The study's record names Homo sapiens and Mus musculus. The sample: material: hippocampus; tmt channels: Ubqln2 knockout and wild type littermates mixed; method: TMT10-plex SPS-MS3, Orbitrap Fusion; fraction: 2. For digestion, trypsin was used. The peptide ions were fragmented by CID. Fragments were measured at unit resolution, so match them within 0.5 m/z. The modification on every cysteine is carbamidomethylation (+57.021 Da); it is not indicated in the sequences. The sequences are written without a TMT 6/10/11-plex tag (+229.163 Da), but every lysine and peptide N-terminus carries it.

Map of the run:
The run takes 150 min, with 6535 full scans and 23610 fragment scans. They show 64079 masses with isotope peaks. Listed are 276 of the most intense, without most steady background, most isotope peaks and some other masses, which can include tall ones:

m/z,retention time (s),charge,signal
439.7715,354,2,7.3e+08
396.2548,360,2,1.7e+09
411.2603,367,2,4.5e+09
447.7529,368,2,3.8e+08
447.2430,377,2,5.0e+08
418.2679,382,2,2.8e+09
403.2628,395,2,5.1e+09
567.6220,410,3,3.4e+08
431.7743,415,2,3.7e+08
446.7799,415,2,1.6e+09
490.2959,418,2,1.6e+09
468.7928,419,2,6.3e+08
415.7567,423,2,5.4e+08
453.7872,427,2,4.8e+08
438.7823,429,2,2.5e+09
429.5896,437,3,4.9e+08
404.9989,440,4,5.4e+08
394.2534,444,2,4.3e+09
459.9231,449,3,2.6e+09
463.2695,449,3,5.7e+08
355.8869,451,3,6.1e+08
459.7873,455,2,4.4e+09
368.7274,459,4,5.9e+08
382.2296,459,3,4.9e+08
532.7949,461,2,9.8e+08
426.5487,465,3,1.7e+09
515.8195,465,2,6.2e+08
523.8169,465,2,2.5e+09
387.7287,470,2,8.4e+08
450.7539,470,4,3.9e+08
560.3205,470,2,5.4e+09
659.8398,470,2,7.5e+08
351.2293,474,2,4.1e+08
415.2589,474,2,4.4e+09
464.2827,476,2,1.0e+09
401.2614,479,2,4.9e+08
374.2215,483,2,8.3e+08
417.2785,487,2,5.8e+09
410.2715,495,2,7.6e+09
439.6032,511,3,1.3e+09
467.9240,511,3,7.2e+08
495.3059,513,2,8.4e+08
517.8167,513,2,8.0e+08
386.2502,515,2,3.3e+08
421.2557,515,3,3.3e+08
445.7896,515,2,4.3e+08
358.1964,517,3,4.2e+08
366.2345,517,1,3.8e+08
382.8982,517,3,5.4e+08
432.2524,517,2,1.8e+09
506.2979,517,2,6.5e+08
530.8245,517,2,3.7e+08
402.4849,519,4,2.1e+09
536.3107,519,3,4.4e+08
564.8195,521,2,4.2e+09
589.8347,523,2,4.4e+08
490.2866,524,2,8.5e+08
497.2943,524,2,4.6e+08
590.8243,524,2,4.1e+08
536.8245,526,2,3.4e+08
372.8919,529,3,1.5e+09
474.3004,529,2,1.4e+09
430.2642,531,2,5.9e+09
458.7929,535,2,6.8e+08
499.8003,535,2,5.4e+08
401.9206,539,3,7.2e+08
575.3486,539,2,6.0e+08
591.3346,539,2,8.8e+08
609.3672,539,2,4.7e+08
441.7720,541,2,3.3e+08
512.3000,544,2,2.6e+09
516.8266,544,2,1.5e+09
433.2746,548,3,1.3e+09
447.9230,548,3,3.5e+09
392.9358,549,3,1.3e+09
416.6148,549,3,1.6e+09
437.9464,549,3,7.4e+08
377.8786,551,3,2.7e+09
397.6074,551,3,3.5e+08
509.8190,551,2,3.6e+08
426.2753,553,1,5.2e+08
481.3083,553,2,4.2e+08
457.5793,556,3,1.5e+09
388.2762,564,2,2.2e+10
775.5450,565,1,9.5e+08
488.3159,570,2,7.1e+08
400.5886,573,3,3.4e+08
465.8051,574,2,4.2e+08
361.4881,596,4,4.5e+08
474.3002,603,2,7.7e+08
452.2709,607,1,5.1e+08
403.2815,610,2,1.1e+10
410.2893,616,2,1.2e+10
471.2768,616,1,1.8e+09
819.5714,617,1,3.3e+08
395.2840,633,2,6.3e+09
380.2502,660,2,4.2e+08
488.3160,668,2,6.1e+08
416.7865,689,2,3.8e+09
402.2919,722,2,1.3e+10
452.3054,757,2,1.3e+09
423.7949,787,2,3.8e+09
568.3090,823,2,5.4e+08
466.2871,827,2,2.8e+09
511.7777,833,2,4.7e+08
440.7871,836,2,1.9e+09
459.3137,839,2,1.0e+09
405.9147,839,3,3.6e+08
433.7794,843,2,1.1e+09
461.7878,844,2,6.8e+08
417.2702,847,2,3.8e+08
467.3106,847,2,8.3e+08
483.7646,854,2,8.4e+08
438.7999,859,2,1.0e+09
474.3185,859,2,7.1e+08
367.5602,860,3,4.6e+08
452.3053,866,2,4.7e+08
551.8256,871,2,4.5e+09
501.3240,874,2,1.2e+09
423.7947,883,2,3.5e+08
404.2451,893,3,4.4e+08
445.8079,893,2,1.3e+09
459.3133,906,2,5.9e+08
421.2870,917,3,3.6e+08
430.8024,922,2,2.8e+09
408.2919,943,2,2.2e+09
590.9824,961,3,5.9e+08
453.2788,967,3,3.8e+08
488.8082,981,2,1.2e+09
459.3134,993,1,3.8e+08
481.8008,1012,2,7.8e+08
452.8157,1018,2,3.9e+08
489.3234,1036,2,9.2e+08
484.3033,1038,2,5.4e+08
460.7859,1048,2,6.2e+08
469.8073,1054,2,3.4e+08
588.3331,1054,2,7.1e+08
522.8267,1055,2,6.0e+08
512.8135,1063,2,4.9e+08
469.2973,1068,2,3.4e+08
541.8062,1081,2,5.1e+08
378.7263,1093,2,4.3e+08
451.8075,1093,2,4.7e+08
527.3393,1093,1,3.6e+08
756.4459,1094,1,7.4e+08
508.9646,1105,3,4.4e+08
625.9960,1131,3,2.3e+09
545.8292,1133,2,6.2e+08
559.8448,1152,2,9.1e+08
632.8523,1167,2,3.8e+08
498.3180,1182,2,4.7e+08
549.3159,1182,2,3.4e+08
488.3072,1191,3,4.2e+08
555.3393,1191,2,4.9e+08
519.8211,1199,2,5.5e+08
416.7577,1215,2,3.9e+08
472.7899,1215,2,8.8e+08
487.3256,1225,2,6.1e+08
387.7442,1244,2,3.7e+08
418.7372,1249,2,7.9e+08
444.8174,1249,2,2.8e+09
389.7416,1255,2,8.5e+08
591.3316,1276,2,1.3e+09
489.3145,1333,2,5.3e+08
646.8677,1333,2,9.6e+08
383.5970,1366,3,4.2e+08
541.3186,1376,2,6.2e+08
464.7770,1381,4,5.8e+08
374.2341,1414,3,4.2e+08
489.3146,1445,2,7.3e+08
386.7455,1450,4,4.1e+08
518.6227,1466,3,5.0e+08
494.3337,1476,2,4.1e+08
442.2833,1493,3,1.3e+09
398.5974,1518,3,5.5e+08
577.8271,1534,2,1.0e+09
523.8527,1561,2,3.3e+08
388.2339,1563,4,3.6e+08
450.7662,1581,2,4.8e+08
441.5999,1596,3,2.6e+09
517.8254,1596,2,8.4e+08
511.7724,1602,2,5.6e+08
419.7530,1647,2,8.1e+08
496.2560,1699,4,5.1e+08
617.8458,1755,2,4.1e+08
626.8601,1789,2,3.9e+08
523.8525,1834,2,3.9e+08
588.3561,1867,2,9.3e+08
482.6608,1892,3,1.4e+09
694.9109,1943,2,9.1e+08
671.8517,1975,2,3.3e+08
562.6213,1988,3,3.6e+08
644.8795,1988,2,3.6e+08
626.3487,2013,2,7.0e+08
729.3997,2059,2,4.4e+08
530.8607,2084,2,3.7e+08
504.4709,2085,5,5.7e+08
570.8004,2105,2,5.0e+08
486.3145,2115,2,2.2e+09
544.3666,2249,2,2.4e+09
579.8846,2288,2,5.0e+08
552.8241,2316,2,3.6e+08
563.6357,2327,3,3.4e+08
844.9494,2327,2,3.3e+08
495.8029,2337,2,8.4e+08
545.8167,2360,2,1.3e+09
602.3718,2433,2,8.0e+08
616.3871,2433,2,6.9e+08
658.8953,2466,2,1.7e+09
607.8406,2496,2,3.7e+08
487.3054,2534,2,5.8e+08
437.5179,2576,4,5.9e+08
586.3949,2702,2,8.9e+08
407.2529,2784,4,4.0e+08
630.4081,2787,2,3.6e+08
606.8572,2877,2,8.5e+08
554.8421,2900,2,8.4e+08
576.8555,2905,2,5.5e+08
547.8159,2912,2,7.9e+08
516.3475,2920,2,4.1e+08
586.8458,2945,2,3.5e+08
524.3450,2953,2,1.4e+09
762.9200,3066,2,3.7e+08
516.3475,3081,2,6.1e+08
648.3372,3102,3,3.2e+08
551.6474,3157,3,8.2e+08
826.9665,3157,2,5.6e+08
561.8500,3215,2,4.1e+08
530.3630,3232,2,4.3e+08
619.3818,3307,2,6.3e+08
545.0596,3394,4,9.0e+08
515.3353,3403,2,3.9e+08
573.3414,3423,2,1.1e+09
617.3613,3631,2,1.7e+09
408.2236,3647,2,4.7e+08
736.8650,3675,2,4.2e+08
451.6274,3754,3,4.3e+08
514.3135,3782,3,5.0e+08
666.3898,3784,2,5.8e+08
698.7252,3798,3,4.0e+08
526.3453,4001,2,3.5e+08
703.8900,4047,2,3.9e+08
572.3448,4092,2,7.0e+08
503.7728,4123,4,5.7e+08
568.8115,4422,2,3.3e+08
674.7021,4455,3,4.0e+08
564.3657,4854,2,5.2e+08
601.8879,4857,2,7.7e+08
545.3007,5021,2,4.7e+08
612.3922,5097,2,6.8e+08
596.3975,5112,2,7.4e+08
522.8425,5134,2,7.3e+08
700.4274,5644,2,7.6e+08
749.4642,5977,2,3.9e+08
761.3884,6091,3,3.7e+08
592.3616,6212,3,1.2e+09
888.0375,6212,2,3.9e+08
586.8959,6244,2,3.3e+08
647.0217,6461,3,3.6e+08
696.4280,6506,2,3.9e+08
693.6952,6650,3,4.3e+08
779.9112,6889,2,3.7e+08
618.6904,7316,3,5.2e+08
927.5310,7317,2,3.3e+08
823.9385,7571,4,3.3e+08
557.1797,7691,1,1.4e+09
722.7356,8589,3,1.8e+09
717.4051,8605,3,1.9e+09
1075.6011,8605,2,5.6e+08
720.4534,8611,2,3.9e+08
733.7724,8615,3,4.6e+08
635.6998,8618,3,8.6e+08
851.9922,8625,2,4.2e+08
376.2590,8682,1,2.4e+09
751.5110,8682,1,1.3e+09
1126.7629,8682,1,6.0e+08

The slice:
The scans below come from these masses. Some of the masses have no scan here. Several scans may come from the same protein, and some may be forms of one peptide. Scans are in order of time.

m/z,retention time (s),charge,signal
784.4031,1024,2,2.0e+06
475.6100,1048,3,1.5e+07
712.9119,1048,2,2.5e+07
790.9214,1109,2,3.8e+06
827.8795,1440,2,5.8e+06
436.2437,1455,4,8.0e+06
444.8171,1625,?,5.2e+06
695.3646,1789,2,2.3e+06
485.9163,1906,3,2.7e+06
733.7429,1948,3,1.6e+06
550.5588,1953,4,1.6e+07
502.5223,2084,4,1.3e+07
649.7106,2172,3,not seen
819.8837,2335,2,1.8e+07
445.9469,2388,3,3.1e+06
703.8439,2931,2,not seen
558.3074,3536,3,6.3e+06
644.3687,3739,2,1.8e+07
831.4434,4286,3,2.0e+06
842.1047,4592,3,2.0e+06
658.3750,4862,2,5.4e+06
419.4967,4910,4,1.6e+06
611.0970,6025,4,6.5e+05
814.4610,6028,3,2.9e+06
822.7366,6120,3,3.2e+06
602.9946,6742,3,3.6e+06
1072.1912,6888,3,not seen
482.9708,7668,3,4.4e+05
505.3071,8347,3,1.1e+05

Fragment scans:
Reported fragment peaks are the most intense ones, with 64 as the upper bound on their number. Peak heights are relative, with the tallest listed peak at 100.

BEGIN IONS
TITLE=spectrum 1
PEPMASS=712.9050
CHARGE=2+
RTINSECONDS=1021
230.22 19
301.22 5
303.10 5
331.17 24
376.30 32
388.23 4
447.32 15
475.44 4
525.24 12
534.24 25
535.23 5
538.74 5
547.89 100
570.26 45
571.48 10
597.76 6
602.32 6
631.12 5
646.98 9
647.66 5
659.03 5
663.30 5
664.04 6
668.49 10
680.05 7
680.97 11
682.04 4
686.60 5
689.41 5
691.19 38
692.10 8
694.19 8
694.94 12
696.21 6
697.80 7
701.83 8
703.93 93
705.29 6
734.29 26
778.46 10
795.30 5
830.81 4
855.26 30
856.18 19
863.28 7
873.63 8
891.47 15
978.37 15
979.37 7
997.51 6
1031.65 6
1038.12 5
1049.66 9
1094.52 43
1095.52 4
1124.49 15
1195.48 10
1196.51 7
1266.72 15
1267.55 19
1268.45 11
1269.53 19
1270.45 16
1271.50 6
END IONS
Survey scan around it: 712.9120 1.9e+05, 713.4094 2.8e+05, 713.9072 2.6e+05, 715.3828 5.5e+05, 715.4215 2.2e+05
Peak identities: 376.30 = y1 +K, 534.24 = y3 +SA, 734.29 = y5 +SL, 1124.49 = y9, 301.22 = b1 +A, 388.23 = b2 +S, 691.19 = b5 +SSE, 778.46 = b6 +S, 891.47 = b7 +L, 978.37 = b8 +S, 1049.66 = b9 +A, 663.30 = a5, 447.32 = y2 or a3, 703.93 = parent-H2O++, 535.23 = y3 M+1, 692.10 = b5 M+1, 979.37 = b8 M+1
Likeliest peptide: ASSSESLSAK (0.99)

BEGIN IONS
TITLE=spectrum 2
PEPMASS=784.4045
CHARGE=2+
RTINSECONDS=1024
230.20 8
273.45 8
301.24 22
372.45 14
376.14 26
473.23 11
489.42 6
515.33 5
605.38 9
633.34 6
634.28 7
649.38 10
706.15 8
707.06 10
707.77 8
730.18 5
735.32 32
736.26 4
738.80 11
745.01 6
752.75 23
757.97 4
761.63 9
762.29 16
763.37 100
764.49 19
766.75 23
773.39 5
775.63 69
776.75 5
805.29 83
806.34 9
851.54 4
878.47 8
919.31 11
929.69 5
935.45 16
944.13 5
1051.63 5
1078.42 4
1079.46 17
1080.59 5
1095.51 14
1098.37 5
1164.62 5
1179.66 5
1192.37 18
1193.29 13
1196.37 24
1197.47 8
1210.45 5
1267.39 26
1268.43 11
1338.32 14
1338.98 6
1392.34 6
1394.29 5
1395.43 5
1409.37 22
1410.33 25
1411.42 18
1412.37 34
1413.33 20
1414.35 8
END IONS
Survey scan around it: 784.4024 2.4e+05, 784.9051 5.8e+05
Peak identities: 376.14 = y1 +K, 489.42 = y2 +I, 649.38 = y3 +C, 763.37 = y4 +N, 878.47 = y5 +D, 935.45 = y6 +G, 1095.51 = y7 +C, 1196.37 = y8 +T, 1267.39 = y9 +A, 634.28 = y9++, 301.24 = b1 +A, 473.23 = b3 +AT, 633.34 = b4 +C, 805.29 = b6 +GD, 919.31 = b7 +N, 1079.46 = b8 +C, 1192.37 = b9 +I, 1078.42 = y7-NH3, 605.38 = a4, 1164.62 = a9, 775.63 = parent-H2O++, 764.49 = y4 M+1, 806.34 = b6 M+1, 1080.59 = b8 M+1, 1193.29 = b9 M+1, 1197.47 = y8 M+1, 1268.43 = y9 M+1
Likeliest peptide: AATCGDNCIK (0.99)

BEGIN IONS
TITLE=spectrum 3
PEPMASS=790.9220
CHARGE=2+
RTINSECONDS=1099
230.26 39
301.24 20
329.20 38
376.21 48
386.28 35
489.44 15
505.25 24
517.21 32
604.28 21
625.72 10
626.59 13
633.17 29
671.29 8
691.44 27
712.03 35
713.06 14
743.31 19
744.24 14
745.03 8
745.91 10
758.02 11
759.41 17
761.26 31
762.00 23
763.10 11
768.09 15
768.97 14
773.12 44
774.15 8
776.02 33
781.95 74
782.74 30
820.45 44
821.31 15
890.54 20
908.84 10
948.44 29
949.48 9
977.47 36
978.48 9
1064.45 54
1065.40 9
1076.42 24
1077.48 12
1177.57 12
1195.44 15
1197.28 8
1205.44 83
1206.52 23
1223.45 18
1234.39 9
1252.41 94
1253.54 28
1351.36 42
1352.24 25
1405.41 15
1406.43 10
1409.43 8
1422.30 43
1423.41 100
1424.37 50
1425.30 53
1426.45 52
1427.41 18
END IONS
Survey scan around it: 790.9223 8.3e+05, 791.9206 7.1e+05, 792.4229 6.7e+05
Peak identities: 376.21 = y1 +K, 505.25 = y2 +E, 633.17 = y3 +Q, 761.26 = y4 +Q, 890.54 = y5 +E, 977.47 = y6 +S, 1064.45 = y7 +S, 1195.44 = y8 +M, 1252.41 = y9 +G, 329.20 = b1 +V, 386.28 = b2 +G, 517.21 = b3 +M, 604.28 = b4 +S, 691.44 = b5 +S, 820.45 = b6 +E, 948.44 = b7 +Q, 1076.42 = b8 +Q, 1205.44 = b9 +E, 743.31 = y4-H2O, 301.24 = a1, 489.44 = y6++ or a3, 1177.57 = y8-H2O or a9, 781.95 = parent-H2O++, 821.31 = b6 M+1, 949.48 = b7 M+1, 978.48 = y6 M+1, 1065.40 = y7 M+1, 1077.48 = b8 M+1, 1206.52 = b9 M+1, 1253.54 = y9 M+1
Likeliest peptide: VGMSSEQQEK (0.99)

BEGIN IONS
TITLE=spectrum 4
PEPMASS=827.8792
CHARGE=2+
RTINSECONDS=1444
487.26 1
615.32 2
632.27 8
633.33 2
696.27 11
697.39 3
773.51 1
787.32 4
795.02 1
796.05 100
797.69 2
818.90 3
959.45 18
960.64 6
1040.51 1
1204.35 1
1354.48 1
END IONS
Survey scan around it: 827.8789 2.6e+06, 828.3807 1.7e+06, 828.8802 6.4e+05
Peak identities: 696.27 = y6, 487.26 = b2 +AW, 615.32 = b3 +Q, 959.45 = b7, 818.90 = parent-H2O++, 697.39 = y6 M+1, 960.64 = b7 M+1
Likeliest peptide: AWQGTADGGMM(+15.99)ER (0.80) / AWQGTADGGM(+15.99)MER (0.20)
Positional isomers that this scan does not fully resolve.

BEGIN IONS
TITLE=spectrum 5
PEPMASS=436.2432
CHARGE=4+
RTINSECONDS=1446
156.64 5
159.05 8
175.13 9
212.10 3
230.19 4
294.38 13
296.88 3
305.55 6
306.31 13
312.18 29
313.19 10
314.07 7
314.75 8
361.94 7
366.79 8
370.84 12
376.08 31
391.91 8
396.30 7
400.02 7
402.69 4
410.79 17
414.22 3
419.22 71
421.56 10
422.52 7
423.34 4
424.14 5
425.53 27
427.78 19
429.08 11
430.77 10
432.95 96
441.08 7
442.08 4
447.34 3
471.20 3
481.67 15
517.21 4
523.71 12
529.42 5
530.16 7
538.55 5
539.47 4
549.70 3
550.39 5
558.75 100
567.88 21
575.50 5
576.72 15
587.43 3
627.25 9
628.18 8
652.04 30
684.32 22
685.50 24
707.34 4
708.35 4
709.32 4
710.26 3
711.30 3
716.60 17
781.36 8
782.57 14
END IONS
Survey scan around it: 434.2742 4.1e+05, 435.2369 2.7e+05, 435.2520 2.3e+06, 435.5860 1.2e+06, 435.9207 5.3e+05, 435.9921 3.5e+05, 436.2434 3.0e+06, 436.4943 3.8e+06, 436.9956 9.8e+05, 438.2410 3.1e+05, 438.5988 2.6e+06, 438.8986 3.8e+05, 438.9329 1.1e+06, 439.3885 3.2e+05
Peak identities: 175.13 = y1 +R, 312.18 = y2 +H, 441.08 = y3 +E, 627.25 = y4 +W, 684.32 = y5 +G, 781.36 = y6 +P, 587.43 = b1 +K, 294.38 = b1++, 376.08 = b2++ +Y, 432.95 = b3++ +N, 558.75 = b6++ +PPG, 159.05 = imm. W
Likeliest peptide: KYNPPGWEHR (0.99)

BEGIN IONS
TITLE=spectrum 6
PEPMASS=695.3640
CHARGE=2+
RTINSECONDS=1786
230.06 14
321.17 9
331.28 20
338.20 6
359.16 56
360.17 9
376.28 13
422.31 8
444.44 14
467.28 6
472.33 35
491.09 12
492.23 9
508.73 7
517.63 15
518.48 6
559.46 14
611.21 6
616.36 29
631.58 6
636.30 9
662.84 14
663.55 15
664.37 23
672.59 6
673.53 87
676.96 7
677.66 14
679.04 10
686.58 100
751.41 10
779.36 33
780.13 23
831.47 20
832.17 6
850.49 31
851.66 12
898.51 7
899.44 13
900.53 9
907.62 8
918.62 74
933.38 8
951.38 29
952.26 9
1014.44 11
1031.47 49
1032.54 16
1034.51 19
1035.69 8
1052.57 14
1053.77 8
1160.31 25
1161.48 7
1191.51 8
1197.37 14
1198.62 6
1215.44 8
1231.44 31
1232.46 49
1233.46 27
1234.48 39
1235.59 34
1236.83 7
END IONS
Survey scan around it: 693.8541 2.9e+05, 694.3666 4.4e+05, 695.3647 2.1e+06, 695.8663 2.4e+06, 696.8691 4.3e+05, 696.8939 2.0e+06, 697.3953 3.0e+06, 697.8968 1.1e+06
Peak identities: 338.20 = y2 +YR, 611.21 = y5 +ATT, 831.47 = y7 +GY, 918.62 = y8 +S, 1031.47 = y9 +I, 359.16 = b1 +E, 472.33 = b2 +I, 559.46 = b3 +S, 616.36 = b4 +G, 779.36 = b5 +Y, 850.49 = b6 +A, 951.38 = b7 +T, 1052.57 = b8 +T, 1215.44 = b9 +Y, 321.17 = y2-NH3, 422.31 = y3-NH3, 1014.44 = y9-NH3, 933.38 = b7-H2O, 1034.51 = b8-H2O, 1198.62 = b9-NH3, 331.28 = a1, 444.44 = a2, 751.41 = a5, 686.58 = parent-H2O++, 360.17 = b1 M+1, 851.66 = b6 M+1, 952.26 = b7 M+1, 1032.54 = y9 M+1, 1035.69 = b8-H2O M+1
Likeliest peptide: EISGYATTYR (0.99)

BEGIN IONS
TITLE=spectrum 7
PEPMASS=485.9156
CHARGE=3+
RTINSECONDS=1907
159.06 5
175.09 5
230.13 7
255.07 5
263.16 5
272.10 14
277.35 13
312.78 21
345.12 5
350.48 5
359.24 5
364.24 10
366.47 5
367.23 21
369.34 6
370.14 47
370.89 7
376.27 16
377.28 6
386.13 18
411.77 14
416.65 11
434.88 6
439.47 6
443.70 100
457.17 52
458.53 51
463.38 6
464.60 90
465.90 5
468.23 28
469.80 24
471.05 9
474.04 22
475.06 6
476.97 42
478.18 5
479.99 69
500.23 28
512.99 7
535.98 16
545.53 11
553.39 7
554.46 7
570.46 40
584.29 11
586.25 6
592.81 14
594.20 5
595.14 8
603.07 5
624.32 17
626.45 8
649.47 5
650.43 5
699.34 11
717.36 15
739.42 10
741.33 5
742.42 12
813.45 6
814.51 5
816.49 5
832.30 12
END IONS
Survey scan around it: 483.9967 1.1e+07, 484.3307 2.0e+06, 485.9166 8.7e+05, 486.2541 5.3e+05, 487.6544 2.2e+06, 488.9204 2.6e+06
Peak identities: 175.09 = y1 +R, 272.10 = y2 +P, 386.13 = y3 +N, 457.17 = y4 +A, 570.46 = y5 +L, 717.36 = y6 +M(+15.99), 359.24 = y6++, 832.30 = y7 +D, 416.65 = y7++, 545.53 = y9++ +WA, 367.23 = b1 +H, 624.32 = b3 +WA, 312.78 = b3++, 739.42 = b4 +D, 370.14 = b4++, 443.70 = b5++ +M(+15.99), 500.23 = b6++ +L, 535.98 = b7++ +A, 592.81 = b8++ +N, 255.07 = y2-NH3, 277.35 = b2++ or y5-NH3++, 479.99 = parent-H2O+++, 159.06 = imm. W
Likeliest peptide: HWADM(+15.99)LANPR (0.99)

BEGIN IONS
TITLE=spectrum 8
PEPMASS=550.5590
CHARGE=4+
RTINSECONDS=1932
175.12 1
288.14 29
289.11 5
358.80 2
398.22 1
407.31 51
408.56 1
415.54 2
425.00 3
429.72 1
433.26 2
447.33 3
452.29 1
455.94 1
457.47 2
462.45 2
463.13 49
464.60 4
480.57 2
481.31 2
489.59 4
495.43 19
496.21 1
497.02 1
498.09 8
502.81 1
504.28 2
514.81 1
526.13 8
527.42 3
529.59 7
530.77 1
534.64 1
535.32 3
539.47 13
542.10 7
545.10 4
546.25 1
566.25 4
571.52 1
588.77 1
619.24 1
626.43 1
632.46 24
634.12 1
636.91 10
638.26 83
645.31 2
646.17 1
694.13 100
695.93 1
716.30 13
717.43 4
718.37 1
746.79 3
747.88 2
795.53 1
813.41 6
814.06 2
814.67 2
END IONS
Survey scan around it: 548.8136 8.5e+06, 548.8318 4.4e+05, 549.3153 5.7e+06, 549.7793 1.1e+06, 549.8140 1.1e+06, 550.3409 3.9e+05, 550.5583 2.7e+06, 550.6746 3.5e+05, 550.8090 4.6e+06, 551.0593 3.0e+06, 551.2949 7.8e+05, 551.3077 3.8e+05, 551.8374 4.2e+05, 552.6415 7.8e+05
Peak identities: 288.14 = y2 +IR, 504.28 = y4 +TD, 716.30 = y6 +PD, 358.80 = y6++, 813.41 = y7 +P, 407.31 = y7++, 636.91 = b7++, 694.13 = b8++ +N, 463.13 = b8+++, 495.43 = b9+++ +P, 638.26 = b13+++, 717.43 = y6 M+1
Likeliest peptide: KRDEATLNPPDTDIR (0.99)

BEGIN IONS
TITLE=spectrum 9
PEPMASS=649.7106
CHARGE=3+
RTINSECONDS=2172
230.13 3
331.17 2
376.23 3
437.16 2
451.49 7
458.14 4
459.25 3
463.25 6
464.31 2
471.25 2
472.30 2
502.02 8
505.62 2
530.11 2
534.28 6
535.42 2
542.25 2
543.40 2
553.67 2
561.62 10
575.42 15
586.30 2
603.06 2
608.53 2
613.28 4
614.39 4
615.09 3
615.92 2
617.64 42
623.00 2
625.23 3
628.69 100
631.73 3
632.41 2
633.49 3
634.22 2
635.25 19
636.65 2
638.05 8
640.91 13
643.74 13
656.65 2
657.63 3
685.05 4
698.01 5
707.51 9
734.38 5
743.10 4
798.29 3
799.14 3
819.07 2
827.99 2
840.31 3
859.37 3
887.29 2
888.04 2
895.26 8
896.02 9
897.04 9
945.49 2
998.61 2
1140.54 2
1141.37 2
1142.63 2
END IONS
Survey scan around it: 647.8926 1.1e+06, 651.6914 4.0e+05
Peak identities: 376.23 = y1 +K, 463.25 = y2 +S, 534.28 = y3 +A, 635.25 = y4 +T, 798.29 = y5 +Y, 945.49 = y6 +F, 502.02 = b5++, 575.42 = b6++ +F, 707.51 = b8++ +YT, 743.10 = b9++ +A, 464.31 = y2 M+1, 535.42 = y3 M+1
Likeliest peptide: KGQETFYTASK (0.99)

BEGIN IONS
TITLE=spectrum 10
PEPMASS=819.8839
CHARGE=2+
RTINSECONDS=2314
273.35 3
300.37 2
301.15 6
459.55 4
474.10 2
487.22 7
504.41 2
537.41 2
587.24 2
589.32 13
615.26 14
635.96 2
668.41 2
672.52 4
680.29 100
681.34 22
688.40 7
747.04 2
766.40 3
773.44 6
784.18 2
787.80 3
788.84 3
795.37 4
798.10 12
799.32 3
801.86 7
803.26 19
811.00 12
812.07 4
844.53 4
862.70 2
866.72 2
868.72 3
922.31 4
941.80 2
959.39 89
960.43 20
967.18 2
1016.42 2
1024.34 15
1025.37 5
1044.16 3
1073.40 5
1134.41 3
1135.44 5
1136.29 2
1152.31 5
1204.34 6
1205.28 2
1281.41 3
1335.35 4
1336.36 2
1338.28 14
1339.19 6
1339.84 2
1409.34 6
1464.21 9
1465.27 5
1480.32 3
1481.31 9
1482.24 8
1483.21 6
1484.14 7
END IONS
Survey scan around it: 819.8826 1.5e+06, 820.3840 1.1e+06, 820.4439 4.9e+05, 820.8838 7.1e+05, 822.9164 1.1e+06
Peak identities: 680.29 = y6, 795.37 = y7 +D, 967.18 = y9 +TA, 1024.34 = y10 +G, 1152.31 = y11 +Q, 1338.28 = y12 +W, 301.15 = b1 +A, 487.22 = b2 +W, 615.26 = b3 +Q, 773.44 = b5 +GT, 844.53 = b6 +A, 959.39 = b7 +D, 1016.42 = b8 +G, 1073.40 = b9 +G, 1204.34 = b10 +M, 1335.35 = b11 +M, 1134.41 = y11-H2O, 1135.44 = y11-NH3, 587.24 = a3, 811.00 = parent-H2O++, 681.34 = y6 M+1, 960.43 = b7 M+1, 1025.37 = y10 M+1, 1136.29 = y11-NH3 M+1, 1205.28 = b10 M+1, 1336.36 = b11 M+1, 1339.19 = y12 M+1
Likeliest peptide: AWQGTADGGMMER (0.99)

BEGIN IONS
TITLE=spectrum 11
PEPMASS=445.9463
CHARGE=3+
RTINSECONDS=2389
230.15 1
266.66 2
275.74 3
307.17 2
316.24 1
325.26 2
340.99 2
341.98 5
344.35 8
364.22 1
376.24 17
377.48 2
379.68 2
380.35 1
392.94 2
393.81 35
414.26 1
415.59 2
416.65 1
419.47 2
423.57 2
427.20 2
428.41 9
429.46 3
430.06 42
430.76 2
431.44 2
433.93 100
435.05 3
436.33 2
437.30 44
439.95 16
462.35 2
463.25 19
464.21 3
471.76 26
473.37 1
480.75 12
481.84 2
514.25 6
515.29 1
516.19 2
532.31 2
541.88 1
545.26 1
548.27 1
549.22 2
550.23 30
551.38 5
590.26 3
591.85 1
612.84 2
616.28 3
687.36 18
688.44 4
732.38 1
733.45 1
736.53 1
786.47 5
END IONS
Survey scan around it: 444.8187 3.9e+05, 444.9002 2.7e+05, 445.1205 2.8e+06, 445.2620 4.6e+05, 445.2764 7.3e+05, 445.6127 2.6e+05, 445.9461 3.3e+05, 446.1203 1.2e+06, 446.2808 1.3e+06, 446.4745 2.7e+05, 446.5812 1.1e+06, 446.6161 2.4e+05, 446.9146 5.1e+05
Peak identities: 376.24 = y1 +K, 463.25 = y2 +S, 550.23 = y3 +S, 275.74 = y3++, 325.26 = y4++ +V, 616.28 = b4, 687.36 = b5 +A, 344.35 = b5++, 786.47 = b6 +V, 393.81 = b6++, 437.30 = b7++ +S, 480.75 = b8++ +S, 532.31 = y3-H2O, 428.41 = b7-H2O++, 471.76 = b8-H2O++, 439.95 = parent-H2O+++, 464.21 = y2 M+1, 551.38 = y3 M+1, 688.44 = b5 M+1
Likeliest peptide: TTLAAVSSK (0.99)

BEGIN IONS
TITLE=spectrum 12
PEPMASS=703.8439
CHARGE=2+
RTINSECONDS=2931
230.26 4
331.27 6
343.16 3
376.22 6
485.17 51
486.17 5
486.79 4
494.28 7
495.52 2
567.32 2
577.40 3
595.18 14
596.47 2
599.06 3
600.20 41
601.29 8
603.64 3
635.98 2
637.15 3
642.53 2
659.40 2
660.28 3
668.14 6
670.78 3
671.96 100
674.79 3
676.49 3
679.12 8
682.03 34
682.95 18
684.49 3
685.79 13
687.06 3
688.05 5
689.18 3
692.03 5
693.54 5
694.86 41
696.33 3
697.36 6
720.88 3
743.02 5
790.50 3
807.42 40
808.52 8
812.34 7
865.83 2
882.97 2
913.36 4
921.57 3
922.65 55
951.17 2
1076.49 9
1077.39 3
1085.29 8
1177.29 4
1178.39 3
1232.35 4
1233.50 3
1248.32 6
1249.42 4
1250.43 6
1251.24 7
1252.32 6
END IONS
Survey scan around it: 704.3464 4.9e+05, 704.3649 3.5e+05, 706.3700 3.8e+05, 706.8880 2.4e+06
Peak identities: 485.17 = y3 +YFR, 600.20 = y4 +D, 812.34 = y6 +PD, 913.36 = y7 +T, 1076.49 = y8 +Y, 331.27 = b1 +T, 494.28 = b2 +Y, 595.18 = b3 +T, 807.42 = b5 +PD, 922.65 = b6 +D, 697.36 = y5-H2O, 577.40 = b3-H2O, 567.32 = a3, 694.86 = parent-H2O++, 486.17 = y3 M+1, 601.29 = y4 M+1, 808.52 = b5 M+1, 1077.39 = y8 M+1
Likeliest peptide: TYTPDDYFR (0.99)

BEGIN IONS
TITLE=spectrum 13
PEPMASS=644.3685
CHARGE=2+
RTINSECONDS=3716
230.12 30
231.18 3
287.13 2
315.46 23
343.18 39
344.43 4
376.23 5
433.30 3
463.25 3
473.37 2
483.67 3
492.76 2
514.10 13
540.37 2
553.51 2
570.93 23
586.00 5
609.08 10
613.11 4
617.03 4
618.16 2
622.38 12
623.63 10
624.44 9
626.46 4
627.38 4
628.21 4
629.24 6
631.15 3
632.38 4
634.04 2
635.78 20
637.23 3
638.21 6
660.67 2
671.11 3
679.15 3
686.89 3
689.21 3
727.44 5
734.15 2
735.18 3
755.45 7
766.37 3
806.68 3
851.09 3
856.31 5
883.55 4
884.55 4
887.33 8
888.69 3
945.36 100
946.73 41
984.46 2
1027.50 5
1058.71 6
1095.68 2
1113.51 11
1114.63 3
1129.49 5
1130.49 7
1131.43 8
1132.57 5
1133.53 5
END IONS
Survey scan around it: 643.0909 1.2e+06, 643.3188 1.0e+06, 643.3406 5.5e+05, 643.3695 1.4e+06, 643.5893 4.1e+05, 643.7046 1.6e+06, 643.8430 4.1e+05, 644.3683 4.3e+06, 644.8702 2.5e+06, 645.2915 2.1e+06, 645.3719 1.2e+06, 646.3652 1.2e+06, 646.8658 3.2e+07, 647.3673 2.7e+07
Peak identities: 735.18 = y6, 945.36 = y8 +PL, 343.18 = b1 +L, 553.51 = b3 +PL, 755.45 = b5 +AM, 883.55 = b6 +Q, 984.46 = b7 +T, 1113.51 = b8 +E, 287.13 = y2-NH3, 1095.68 = b8-H2O, 315.46 = a1, 1114.63 = b8 M+1
Likeliest peptide: LPLAMQTER (0.99)

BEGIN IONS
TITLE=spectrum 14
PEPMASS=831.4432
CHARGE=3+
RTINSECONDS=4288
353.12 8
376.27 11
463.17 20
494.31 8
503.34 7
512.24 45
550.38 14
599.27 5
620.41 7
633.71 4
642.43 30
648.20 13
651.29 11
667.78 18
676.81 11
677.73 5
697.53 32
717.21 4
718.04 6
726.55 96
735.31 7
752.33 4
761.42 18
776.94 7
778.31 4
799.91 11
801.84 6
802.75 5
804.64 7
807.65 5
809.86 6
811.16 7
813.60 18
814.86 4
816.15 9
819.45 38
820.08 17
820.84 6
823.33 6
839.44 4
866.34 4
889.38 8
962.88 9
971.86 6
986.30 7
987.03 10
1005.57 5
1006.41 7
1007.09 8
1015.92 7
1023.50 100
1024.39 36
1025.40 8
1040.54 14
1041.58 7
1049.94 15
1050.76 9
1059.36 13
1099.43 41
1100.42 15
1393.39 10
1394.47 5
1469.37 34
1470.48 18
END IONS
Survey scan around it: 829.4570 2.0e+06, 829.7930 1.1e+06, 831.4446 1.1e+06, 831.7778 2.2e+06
Peak identities: 376.27 = y1 +K, 463.17 = y2 +S, 550.38 = y3 +S, 651.29 = y4 +T, 752.33 = y5 +T, 839.44 = y6 +S, 1023.50 = y8 +PS, 512.24 = y8++, 697.53 = y12++, 866.34 = y16++, 648.20 = b4, 761.42 = b5 +L, 889.38 = b7 +AG, 986.30 = b8 +P, 1099.43 = b9 +L, 642.43 = b11++ +PS, 1059.36 = b20++, 1005.57 = y8-H2O, 676.81 = b12-H2O++, 726.55 = b13-H2O++, 962.88 = b18-H2O++, 1049.94 = b20-H2O++, 1024.39 = y8 M+1, 1100.42 = b9 M+1
Likeliest peptide: SSEDLAGPLPSSVPSSTTSSK (0.99)

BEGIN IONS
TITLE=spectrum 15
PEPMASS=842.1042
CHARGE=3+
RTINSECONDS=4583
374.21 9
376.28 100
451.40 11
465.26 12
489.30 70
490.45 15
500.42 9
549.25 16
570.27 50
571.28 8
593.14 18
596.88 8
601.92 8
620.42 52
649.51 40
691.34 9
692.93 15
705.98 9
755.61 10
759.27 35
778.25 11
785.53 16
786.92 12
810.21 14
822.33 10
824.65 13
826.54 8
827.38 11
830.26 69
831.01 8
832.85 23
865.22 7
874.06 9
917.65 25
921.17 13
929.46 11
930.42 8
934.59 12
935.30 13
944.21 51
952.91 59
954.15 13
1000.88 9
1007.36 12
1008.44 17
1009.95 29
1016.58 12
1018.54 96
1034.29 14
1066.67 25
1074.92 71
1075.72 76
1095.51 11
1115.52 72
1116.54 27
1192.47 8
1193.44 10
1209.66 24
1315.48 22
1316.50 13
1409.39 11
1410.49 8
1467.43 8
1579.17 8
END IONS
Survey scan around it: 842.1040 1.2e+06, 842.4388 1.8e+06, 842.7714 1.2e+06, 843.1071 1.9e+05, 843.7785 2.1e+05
Peak identities: 376.28 = y1 +K, 489.30 = y2 +L, 620.42 = y3 +M, 691.34 = y4 +A, 778.25 = y5 +S, 1008.44 = y7 +N(+0.98)D, 1095.51 = y8 +S, 1209.66 = y9 +N, 934.59 = y16++, 374.21 = b2 +GS, 570.27 = b4 +PV, 785.53 = b6 +SQ, 929.46 = b8 +GS, 1016.58 = b9 +S, 1115.52 = b10 +V, 601.92 = b11++ +S, 1315.48 = b12 +L, 759.27 = b14++ +NS, 874.06 = b16++ +N(+0.98)D, 917.65 = b17++ +S, 952.91 = b18++ +A, 1018.54 = b19++ +M, 1074.92 = b20++ +L, 1192.47 = y9-NH3, 549.25 = b10-H2O++, 649.51 = b12-H2O++, 944.21 = b18-H2O++, 490.45 = y2 M+1, 571.28 = b4 M+1, 930.42 = b8 M+1, 1116.54 = b10 M+1, 1316.50 = b12 M+1
Likeliest peptide: GSPVSQGSSVSLNSN(+0.98)DSAMLK (0.75) / GSPVSQGSSVSLN(+0.98)SNDSAMLK (0.20)
Positional isomers that this scan does not fully resolve.

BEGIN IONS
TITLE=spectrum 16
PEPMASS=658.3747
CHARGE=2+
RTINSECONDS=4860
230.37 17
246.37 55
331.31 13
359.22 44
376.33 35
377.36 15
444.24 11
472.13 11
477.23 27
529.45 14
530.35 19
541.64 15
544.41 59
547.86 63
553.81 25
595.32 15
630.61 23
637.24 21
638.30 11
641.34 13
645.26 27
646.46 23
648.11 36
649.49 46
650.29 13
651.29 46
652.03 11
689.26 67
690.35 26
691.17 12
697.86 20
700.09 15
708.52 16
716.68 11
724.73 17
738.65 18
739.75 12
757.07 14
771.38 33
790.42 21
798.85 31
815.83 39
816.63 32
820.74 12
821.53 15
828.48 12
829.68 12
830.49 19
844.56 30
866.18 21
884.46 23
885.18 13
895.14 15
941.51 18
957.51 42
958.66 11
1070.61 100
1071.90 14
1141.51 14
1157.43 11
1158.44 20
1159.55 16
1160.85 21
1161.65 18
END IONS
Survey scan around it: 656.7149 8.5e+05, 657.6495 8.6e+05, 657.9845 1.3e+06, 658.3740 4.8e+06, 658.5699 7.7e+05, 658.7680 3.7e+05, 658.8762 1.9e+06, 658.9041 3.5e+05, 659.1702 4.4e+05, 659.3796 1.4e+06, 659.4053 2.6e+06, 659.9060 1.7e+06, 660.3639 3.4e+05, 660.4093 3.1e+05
Peak identities: 246.37 = y2 +AR, 844.56 = y8, 957.51 = y9 +L, 359.22 = b1 +E, 472.13 = b2 +L, 529.45 = b3 +G, 771.38 = b5 +EL, 884.46 = b6 +L, 941.51 = b7 +G, 1070.61 = b8 +E, 1141.51 = b9 +A, 331.31 = a1, 444.24 = a2, 641.34 = y6-NH3 or b4-NH3, 649.49 = parent-H2O++, 958.66 = y9 M+1
Likeliest peptide: ELGELLGEAR (0.99)

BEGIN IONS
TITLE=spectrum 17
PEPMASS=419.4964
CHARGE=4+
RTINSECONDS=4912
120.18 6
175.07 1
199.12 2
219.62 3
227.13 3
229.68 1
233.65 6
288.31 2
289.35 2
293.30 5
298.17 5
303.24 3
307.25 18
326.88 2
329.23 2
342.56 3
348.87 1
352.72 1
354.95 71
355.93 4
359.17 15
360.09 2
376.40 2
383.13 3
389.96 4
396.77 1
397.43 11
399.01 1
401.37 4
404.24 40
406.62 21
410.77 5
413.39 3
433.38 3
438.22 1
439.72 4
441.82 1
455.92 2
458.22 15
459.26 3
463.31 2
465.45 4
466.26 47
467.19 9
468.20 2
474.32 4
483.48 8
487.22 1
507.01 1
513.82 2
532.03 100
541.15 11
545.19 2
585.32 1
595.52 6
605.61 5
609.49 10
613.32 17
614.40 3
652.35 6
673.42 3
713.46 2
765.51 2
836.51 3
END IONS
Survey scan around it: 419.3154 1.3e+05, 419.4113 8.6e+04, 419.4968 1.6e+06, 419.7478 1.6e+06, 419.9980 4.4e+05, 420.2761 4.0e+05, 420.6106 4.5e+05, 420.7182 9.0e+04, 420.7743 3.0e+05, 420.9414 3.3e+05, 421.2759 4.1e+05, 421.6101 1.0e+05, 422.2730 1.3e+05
Peak identities: 359.17 = y3 +ALR, 458.22 = y4 +V, 652.35 = y6 +GH, 326.88 = y6++, 383.13 = y7++ +L, 836.51 = y8 +A, 483.48 = y9++ +E, 532.03 = y10++ +P, 354.95 = y10+++, 404.24 = y11+++ +F, 329.23 = b1 +V, 466.26 = b2 +H, 233.65 = b2++, 613.32 = b3 +F, 307.25 = b3++, 455.92 = b6++ +PEA, 541.15 = b8++ +LG, 609.49 = b9++ +H, 406.62 = b9+++, 120.18 = imm. F, 360.09 = y3 M+1, 459.26 = y4 M+1, 467.19 = b2 M+1, 614.40 = b3 M+1
Likeliest peptide: VHFPEALGHVALR (0.99)

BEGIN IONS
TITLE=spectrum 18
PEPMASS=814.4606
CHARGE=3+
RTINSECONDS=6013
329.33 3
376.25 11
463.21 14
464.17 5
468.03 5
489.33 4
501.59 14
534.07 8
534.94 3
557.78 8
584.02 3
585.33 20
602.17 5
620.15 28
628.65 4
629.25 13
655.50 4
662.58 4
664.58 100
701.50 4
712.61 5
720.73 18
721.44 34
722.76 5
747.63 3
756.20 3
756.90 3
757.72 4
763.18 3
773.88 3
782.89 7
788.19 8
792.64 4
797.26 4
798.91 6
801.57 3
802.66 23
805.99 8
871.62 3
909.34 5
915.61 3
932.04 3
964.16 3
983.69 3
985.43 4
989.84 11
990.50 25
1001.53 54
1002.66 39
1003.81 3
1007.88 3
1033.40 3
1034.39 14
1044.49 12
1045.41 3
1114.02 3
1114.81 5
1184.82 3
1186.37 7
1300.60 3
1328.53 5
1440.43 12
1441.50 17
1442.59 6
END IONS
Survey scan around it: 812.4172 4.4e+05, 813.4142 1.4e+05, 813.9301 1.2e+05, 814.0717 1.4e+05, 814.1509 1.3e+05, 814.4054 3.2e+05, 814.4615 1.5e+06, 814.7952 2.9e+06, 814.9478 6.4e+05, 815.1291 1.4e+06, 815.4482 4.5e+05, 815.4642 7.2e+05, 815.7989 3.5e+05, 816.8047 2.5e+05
Peak identities: 376.25 = y1 +K, 463.21 = y2 +S, 534.07 = y3 +A, 1001.53 = y7, 501.59 = y7++, 557.78 = y8++ +L, 964.16 = y16++, 664.58 = b11++, 720.73 = b12++ +L, 990.50 = b17++, 629.25 = y10++ or b10++, 464.17 = y2 M+1, 534.94 = y3 M+1, 1002.66 = y7 M+1
Likeliest peptide: EVGELQAQTAALPLEQASK (0.99)

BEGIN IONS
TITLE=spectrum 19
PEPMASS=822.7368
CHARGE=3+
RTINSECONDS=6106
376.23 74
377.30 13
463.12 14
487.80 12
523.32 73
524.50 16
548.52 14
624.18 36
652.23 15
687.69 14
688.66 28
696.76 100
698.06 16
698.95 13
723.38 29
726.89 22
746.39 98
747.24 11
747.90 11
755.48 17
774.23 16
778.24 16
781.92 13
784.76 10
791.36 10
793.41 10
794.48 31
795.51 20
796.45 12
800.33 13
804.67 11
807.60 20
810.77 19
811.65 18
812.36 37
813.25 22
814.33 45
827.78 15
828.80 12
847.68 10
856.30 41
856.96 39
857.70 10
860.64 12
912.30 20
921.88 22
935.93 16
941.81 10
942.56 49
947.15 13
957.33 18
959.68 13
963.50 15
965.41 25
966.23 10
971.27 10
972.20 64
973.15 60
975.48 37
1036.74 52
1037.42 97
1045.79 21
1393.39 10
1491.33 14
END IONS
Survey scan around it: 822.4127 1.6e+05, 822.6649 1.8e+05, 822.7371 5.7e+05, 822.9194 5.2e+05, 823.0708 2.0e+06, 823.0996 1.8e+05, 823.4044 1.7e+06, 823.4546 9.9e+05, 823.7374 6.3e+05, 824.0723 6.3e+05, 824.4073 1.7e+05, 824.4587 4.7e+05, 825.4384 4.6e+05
Peak identities: 376.23 = y1 +K, 523.32 = y2 +F, 624.18 = y3 +T, 755.48 = y4 +M, 812.36 = y5 +G, 975.48 = y6 +Y, 688.66 = y10++, 774.23 = b5, 696.76 = b11++, 827.78 = b13++ +VY, 856.30 = b14++ +G, 921.88 = b15++ +M, 972.20 = b16++ +T, 1045.79 = b17++ +F, 652.23 = b10-H2O++, 963.50 = b16-H2O++, 377.30 = y1 M+1, 524.50 = y2 M+1, 813.25 = y5 M+1
Likeliest peptide: GCVEVDSDTEAVYGMTFK (0.90)

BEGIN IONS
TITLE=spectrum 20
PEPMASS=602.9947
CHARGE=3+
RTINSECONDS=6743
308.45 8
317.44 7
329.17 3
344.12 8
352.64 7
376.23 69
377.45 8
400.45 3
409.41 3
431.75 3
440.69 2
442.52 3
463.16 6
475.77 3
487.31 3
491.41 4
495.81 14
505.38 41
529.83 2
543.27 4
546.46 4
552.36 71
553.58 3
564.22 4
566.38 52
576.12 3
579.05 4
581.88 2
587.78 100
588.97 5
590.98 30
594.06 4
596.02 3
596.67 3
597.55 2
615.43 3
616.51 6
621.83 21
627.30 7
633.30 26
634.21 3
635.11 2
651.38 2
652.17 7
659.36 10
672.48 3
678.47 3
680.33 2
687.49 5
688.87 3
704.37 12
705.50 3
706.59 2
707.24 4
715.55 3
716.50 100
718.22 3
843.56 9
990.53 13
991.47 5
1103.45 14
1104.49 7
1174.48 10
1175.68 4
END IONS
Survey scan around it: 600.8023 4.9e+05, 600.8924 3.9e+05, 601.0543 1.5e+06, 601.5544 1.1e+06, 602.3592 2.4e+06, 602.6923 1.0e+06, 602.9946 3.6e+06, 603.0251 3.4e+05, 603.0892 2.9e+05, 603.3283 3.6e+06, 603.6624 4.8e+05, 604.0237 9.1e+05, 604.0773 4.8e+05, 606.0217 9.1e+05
Peak identities: 376.23 = y1 +K, 505.38 = y2 +E, 633.30 = y3 +Q, 704.37 = y4 +A, 409.41 = y5++ +L, 590.98 = y8++ +SEF, 627.30 = b3 +SYF, 843.56 = b5 +SE, 990.53 = b6 +F, 495.81 = b6++, 1103.45 = b7 +L, 552.36 = b7++, 1174.48 = b8 +A, 587.78 = b8++, 716.50 = b10++ +QE, 634.21 = y3 M+1, 705.50 = y4 M+1, 991.47 = b6 M+1, 1104.49 = b7 M+1
Likeliest peptide: SYFSEFLAQEK (0.99)

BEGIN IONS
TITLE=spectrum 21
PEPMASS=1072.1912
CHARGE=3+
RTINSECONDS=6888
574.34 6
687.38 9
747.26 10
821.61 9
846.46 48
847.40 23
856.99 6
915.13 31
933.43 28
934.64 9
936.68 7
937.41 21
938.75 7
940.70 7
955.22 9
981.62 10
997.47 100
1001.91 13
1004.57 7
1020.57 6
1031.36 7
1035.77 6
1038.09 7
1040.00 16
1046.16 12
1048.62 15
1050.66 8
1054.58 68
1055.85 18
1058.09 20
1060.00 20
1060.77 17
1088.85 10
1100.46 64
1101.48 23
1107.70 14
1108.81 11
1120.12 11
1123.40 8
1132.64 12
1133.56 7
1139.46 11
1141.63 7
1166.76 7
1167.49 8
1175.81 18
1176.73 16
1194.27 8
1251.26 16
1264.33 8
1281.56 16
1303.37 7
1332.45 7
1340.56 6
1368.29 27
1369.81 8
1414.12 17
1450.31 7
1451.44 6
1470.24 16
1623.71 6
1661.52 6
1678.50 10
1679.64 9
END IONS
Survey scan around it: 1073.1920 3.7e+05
Peak identities: 846.46 = y7, 933.43 = y8 +S, 1020.57 = y9 +S, 1107.70 = y10 +S, 1281.56 = y12 +SS, 821.61 = y16++, 1058.09 = y21++, 1139.46 = y22++ +Y, 574.34 = b4, 687.38 = b5 +L, 937.41 = b7 +SY, 1100.46 = b8 +Y, 1054.58 = b19++, 1141.63 = b21++ +SS, 1414.12 = b26++, 1470.24 = b27++ +L, 1623.71 = y16-H2O, 1340.56 = y26-H2O++, 1001.91 = b18-H2O++, 1132.64 = b21-H2O++, 915.13 = b16-H2O++ or y18++, 847.40 = y7 M+1, 1101.48 = b8 M+1, 1108.81 = y10 M+1
Likeliest peptide: SSLGLSYYPTSSTSSVSSSSSSPSSWLTR (0.90)

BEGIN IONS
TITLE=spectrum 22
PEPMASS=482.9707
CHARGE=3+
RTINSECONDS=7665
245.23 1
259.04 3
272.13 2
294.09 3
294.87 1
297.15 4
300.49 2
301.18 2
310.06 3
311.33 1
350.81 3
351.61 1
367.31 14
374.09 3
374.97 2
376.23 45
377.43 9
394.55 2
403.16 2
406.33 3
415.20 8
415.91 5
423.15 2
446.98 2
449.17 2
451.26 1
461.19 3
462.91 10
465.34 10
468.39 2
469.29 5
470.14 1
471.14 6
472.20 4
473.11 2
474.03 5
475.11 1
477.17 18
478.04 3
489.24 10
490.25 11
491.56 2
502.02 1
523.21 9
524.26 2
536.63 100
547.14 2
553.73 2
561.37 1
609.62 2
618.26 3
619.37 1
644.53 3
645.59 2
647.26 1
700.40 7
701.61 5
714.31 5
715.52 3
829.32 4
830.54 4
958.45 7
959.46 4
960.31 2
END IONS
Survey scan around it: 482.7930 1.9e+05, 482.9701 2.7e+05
Peak identities: 376.23 = y1 +K, 489.24 = y2 +L, 618.26 = y3 +E, 374.09 = y4++ +E, 490.25 = b2 +FI, 700.40 = b4 +PL, 350.81 = b4++, 415.20 = b5++ +E, 958.45 = b6 +E, 536.63 = b7++ +L, 477.17 = parent-H2O+++, 377.43 = y1 M+1, 619.37 = y3 M+1, 959.46 = b6 M+1
Likeliest peptide: FIPLEELK (0.99)

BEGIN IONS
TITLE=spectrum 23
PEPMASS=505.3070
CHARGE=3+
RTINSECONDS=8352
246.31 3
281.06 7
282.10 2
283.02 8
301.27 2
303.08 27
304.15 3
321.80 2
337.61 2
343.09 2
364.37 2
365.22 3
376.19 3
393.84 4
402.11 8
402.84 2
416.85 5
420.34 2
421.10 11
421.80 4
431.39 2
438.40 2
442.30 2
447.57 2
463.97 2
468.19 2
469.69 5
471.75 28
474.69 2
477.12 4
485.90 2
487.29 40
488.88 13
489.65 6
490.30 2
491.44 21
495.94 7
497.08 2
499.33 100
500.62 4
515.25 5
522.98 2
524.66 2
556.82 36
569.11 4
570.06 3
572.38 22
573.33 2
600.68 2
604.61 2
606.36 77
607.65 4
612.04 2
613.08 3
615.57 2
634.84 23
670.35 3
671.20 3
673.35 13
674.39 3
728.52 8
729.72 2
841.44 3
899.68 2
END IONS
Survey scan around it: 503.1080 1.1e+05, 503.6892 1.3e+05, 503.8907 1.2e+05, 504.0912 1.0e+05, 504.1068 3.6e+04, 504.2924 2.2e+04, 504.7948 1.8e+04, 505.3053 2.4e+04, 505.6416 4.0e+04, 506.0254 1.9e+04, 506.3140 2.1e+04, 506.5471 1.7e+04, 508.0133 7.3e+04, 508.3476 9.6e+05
Peak identities: 303.08 = y3 +GAR, 402.11 = y4 +V, 515.25 = y5 +L, 572.38 = y6 +G, 673.35 = y7 +T, 393.84 = y8++ +L, 899.68 = y9 +L, 728.52 = b4, 841.44 = b5 +L, 471.75 = b6++ +T, 556.82 = b8++ +GL, 606.36 = b9++ +V, 634.84 = b10++ +G, 670.35 = b11++ +A, 491.44 = b7-H2O++, 499.33 = parent-H2O+++, 573.33 = y6 M+1, 674.39 = y7 M+1, 729.72 = b4 M+1
Likeliest peptide: QWALLTGLVGAR (0.99)

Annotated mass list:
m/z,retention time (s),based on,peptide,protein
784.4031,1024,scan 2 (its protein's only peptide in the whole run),AATCGDNCIK,Wdr19 (rests on one peptide)
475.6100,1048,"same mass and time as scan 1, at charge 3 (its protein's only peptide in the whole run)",ASSSESLSAK,Kndc1 (rests on one peptide)
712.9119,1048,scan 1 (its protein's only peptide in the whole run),ASSSESLSAK,Kndc1 (rests on one peptide)
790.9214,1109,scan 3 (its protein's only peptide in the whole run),VGMSSEQQEK,Ank3 (rests on one peptide)
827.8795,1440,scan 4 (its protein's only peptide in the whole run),AWQGTADGGMM(+15.99)ER (site uncertain),Safb (rests on one peptide)
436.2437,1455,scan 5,KYNPPGWEHR,Sbf1
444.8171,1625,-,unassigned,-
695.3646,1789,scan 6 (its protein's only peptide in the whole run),EISGYATTYR,B4galnt1 (rests on one peptide)
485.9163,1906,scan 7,HWADM(+15.99)LANPR,Syt5
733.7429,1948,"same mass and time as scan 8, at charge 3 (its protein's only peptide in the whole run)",KRDEATLNPPDTDIR,Nlgn2 (rests on one peptide)
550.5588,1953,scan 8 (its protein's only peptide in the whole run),KRDEATLNPPDTDIR,Nlgn2 (rests on one peptide)
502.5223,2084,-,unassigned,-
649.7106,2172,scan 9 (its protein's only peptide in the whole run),KGQETFYTASK,Txnrd3 (rests on one peptide)
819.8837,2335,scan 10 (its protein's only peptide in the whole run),AWQGTADGGMMER,Safb (rests on one peptide)
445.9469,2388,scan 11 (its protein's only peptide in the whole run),TTLAAVSSK,Tgoln1 (or a close relative) (rests on one peptide)
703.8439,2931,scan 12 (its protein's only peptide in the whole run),TYTPDDYFR,Syt17 (rests on one peptide)
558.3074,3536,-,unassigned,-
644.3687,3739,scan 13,LPLAMQTER,Sptbn4
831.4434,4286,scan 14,SSEDLAGPLPSSVPSSTTSSK,Sh2b1
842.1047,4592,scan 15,GSPVSQGSSVSLNSN(+0.98)DSAMLK (site uncertain),Sipa1l1
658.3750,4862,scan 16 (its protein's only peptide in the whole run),ELGELLGEAR,Kctd13 (rests on one peptide)
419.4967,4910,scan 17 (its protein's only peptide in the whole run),VHFPEALGHVALR,Pitpnm1 (rests on one peptide)
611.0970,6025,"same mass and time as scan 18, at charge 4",EVGELQAQTAALPLEQASK,Sptbn4
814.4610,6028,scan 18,EVGELQAQTAALPLEQASK,Sptbn4
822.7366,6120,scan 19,GCVEVDSDTEAVYGMTFK,Scn1b
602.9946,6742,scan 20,SYFSEFLAQEK,Sv2a
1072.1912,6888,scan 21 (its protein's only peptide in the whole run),SSLGLSYYPTSSTSSVSSSSSSPSSWLTR,Emd (rests on one peptide)
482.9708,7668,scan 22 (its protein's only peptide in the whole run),FIPLEELK,Thyn1 (rests on one peptide)
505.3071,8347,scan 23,QWALLTGLVGAR,Sptbn4

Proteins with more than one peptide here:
- Scans 13, 18 and 23: 3 peptides of Spectrin beta chain (Sptbn4, Q8VIE5). These scans cover residues 517-528, 1461-1479 and 1531-1539 of its 2561 residues.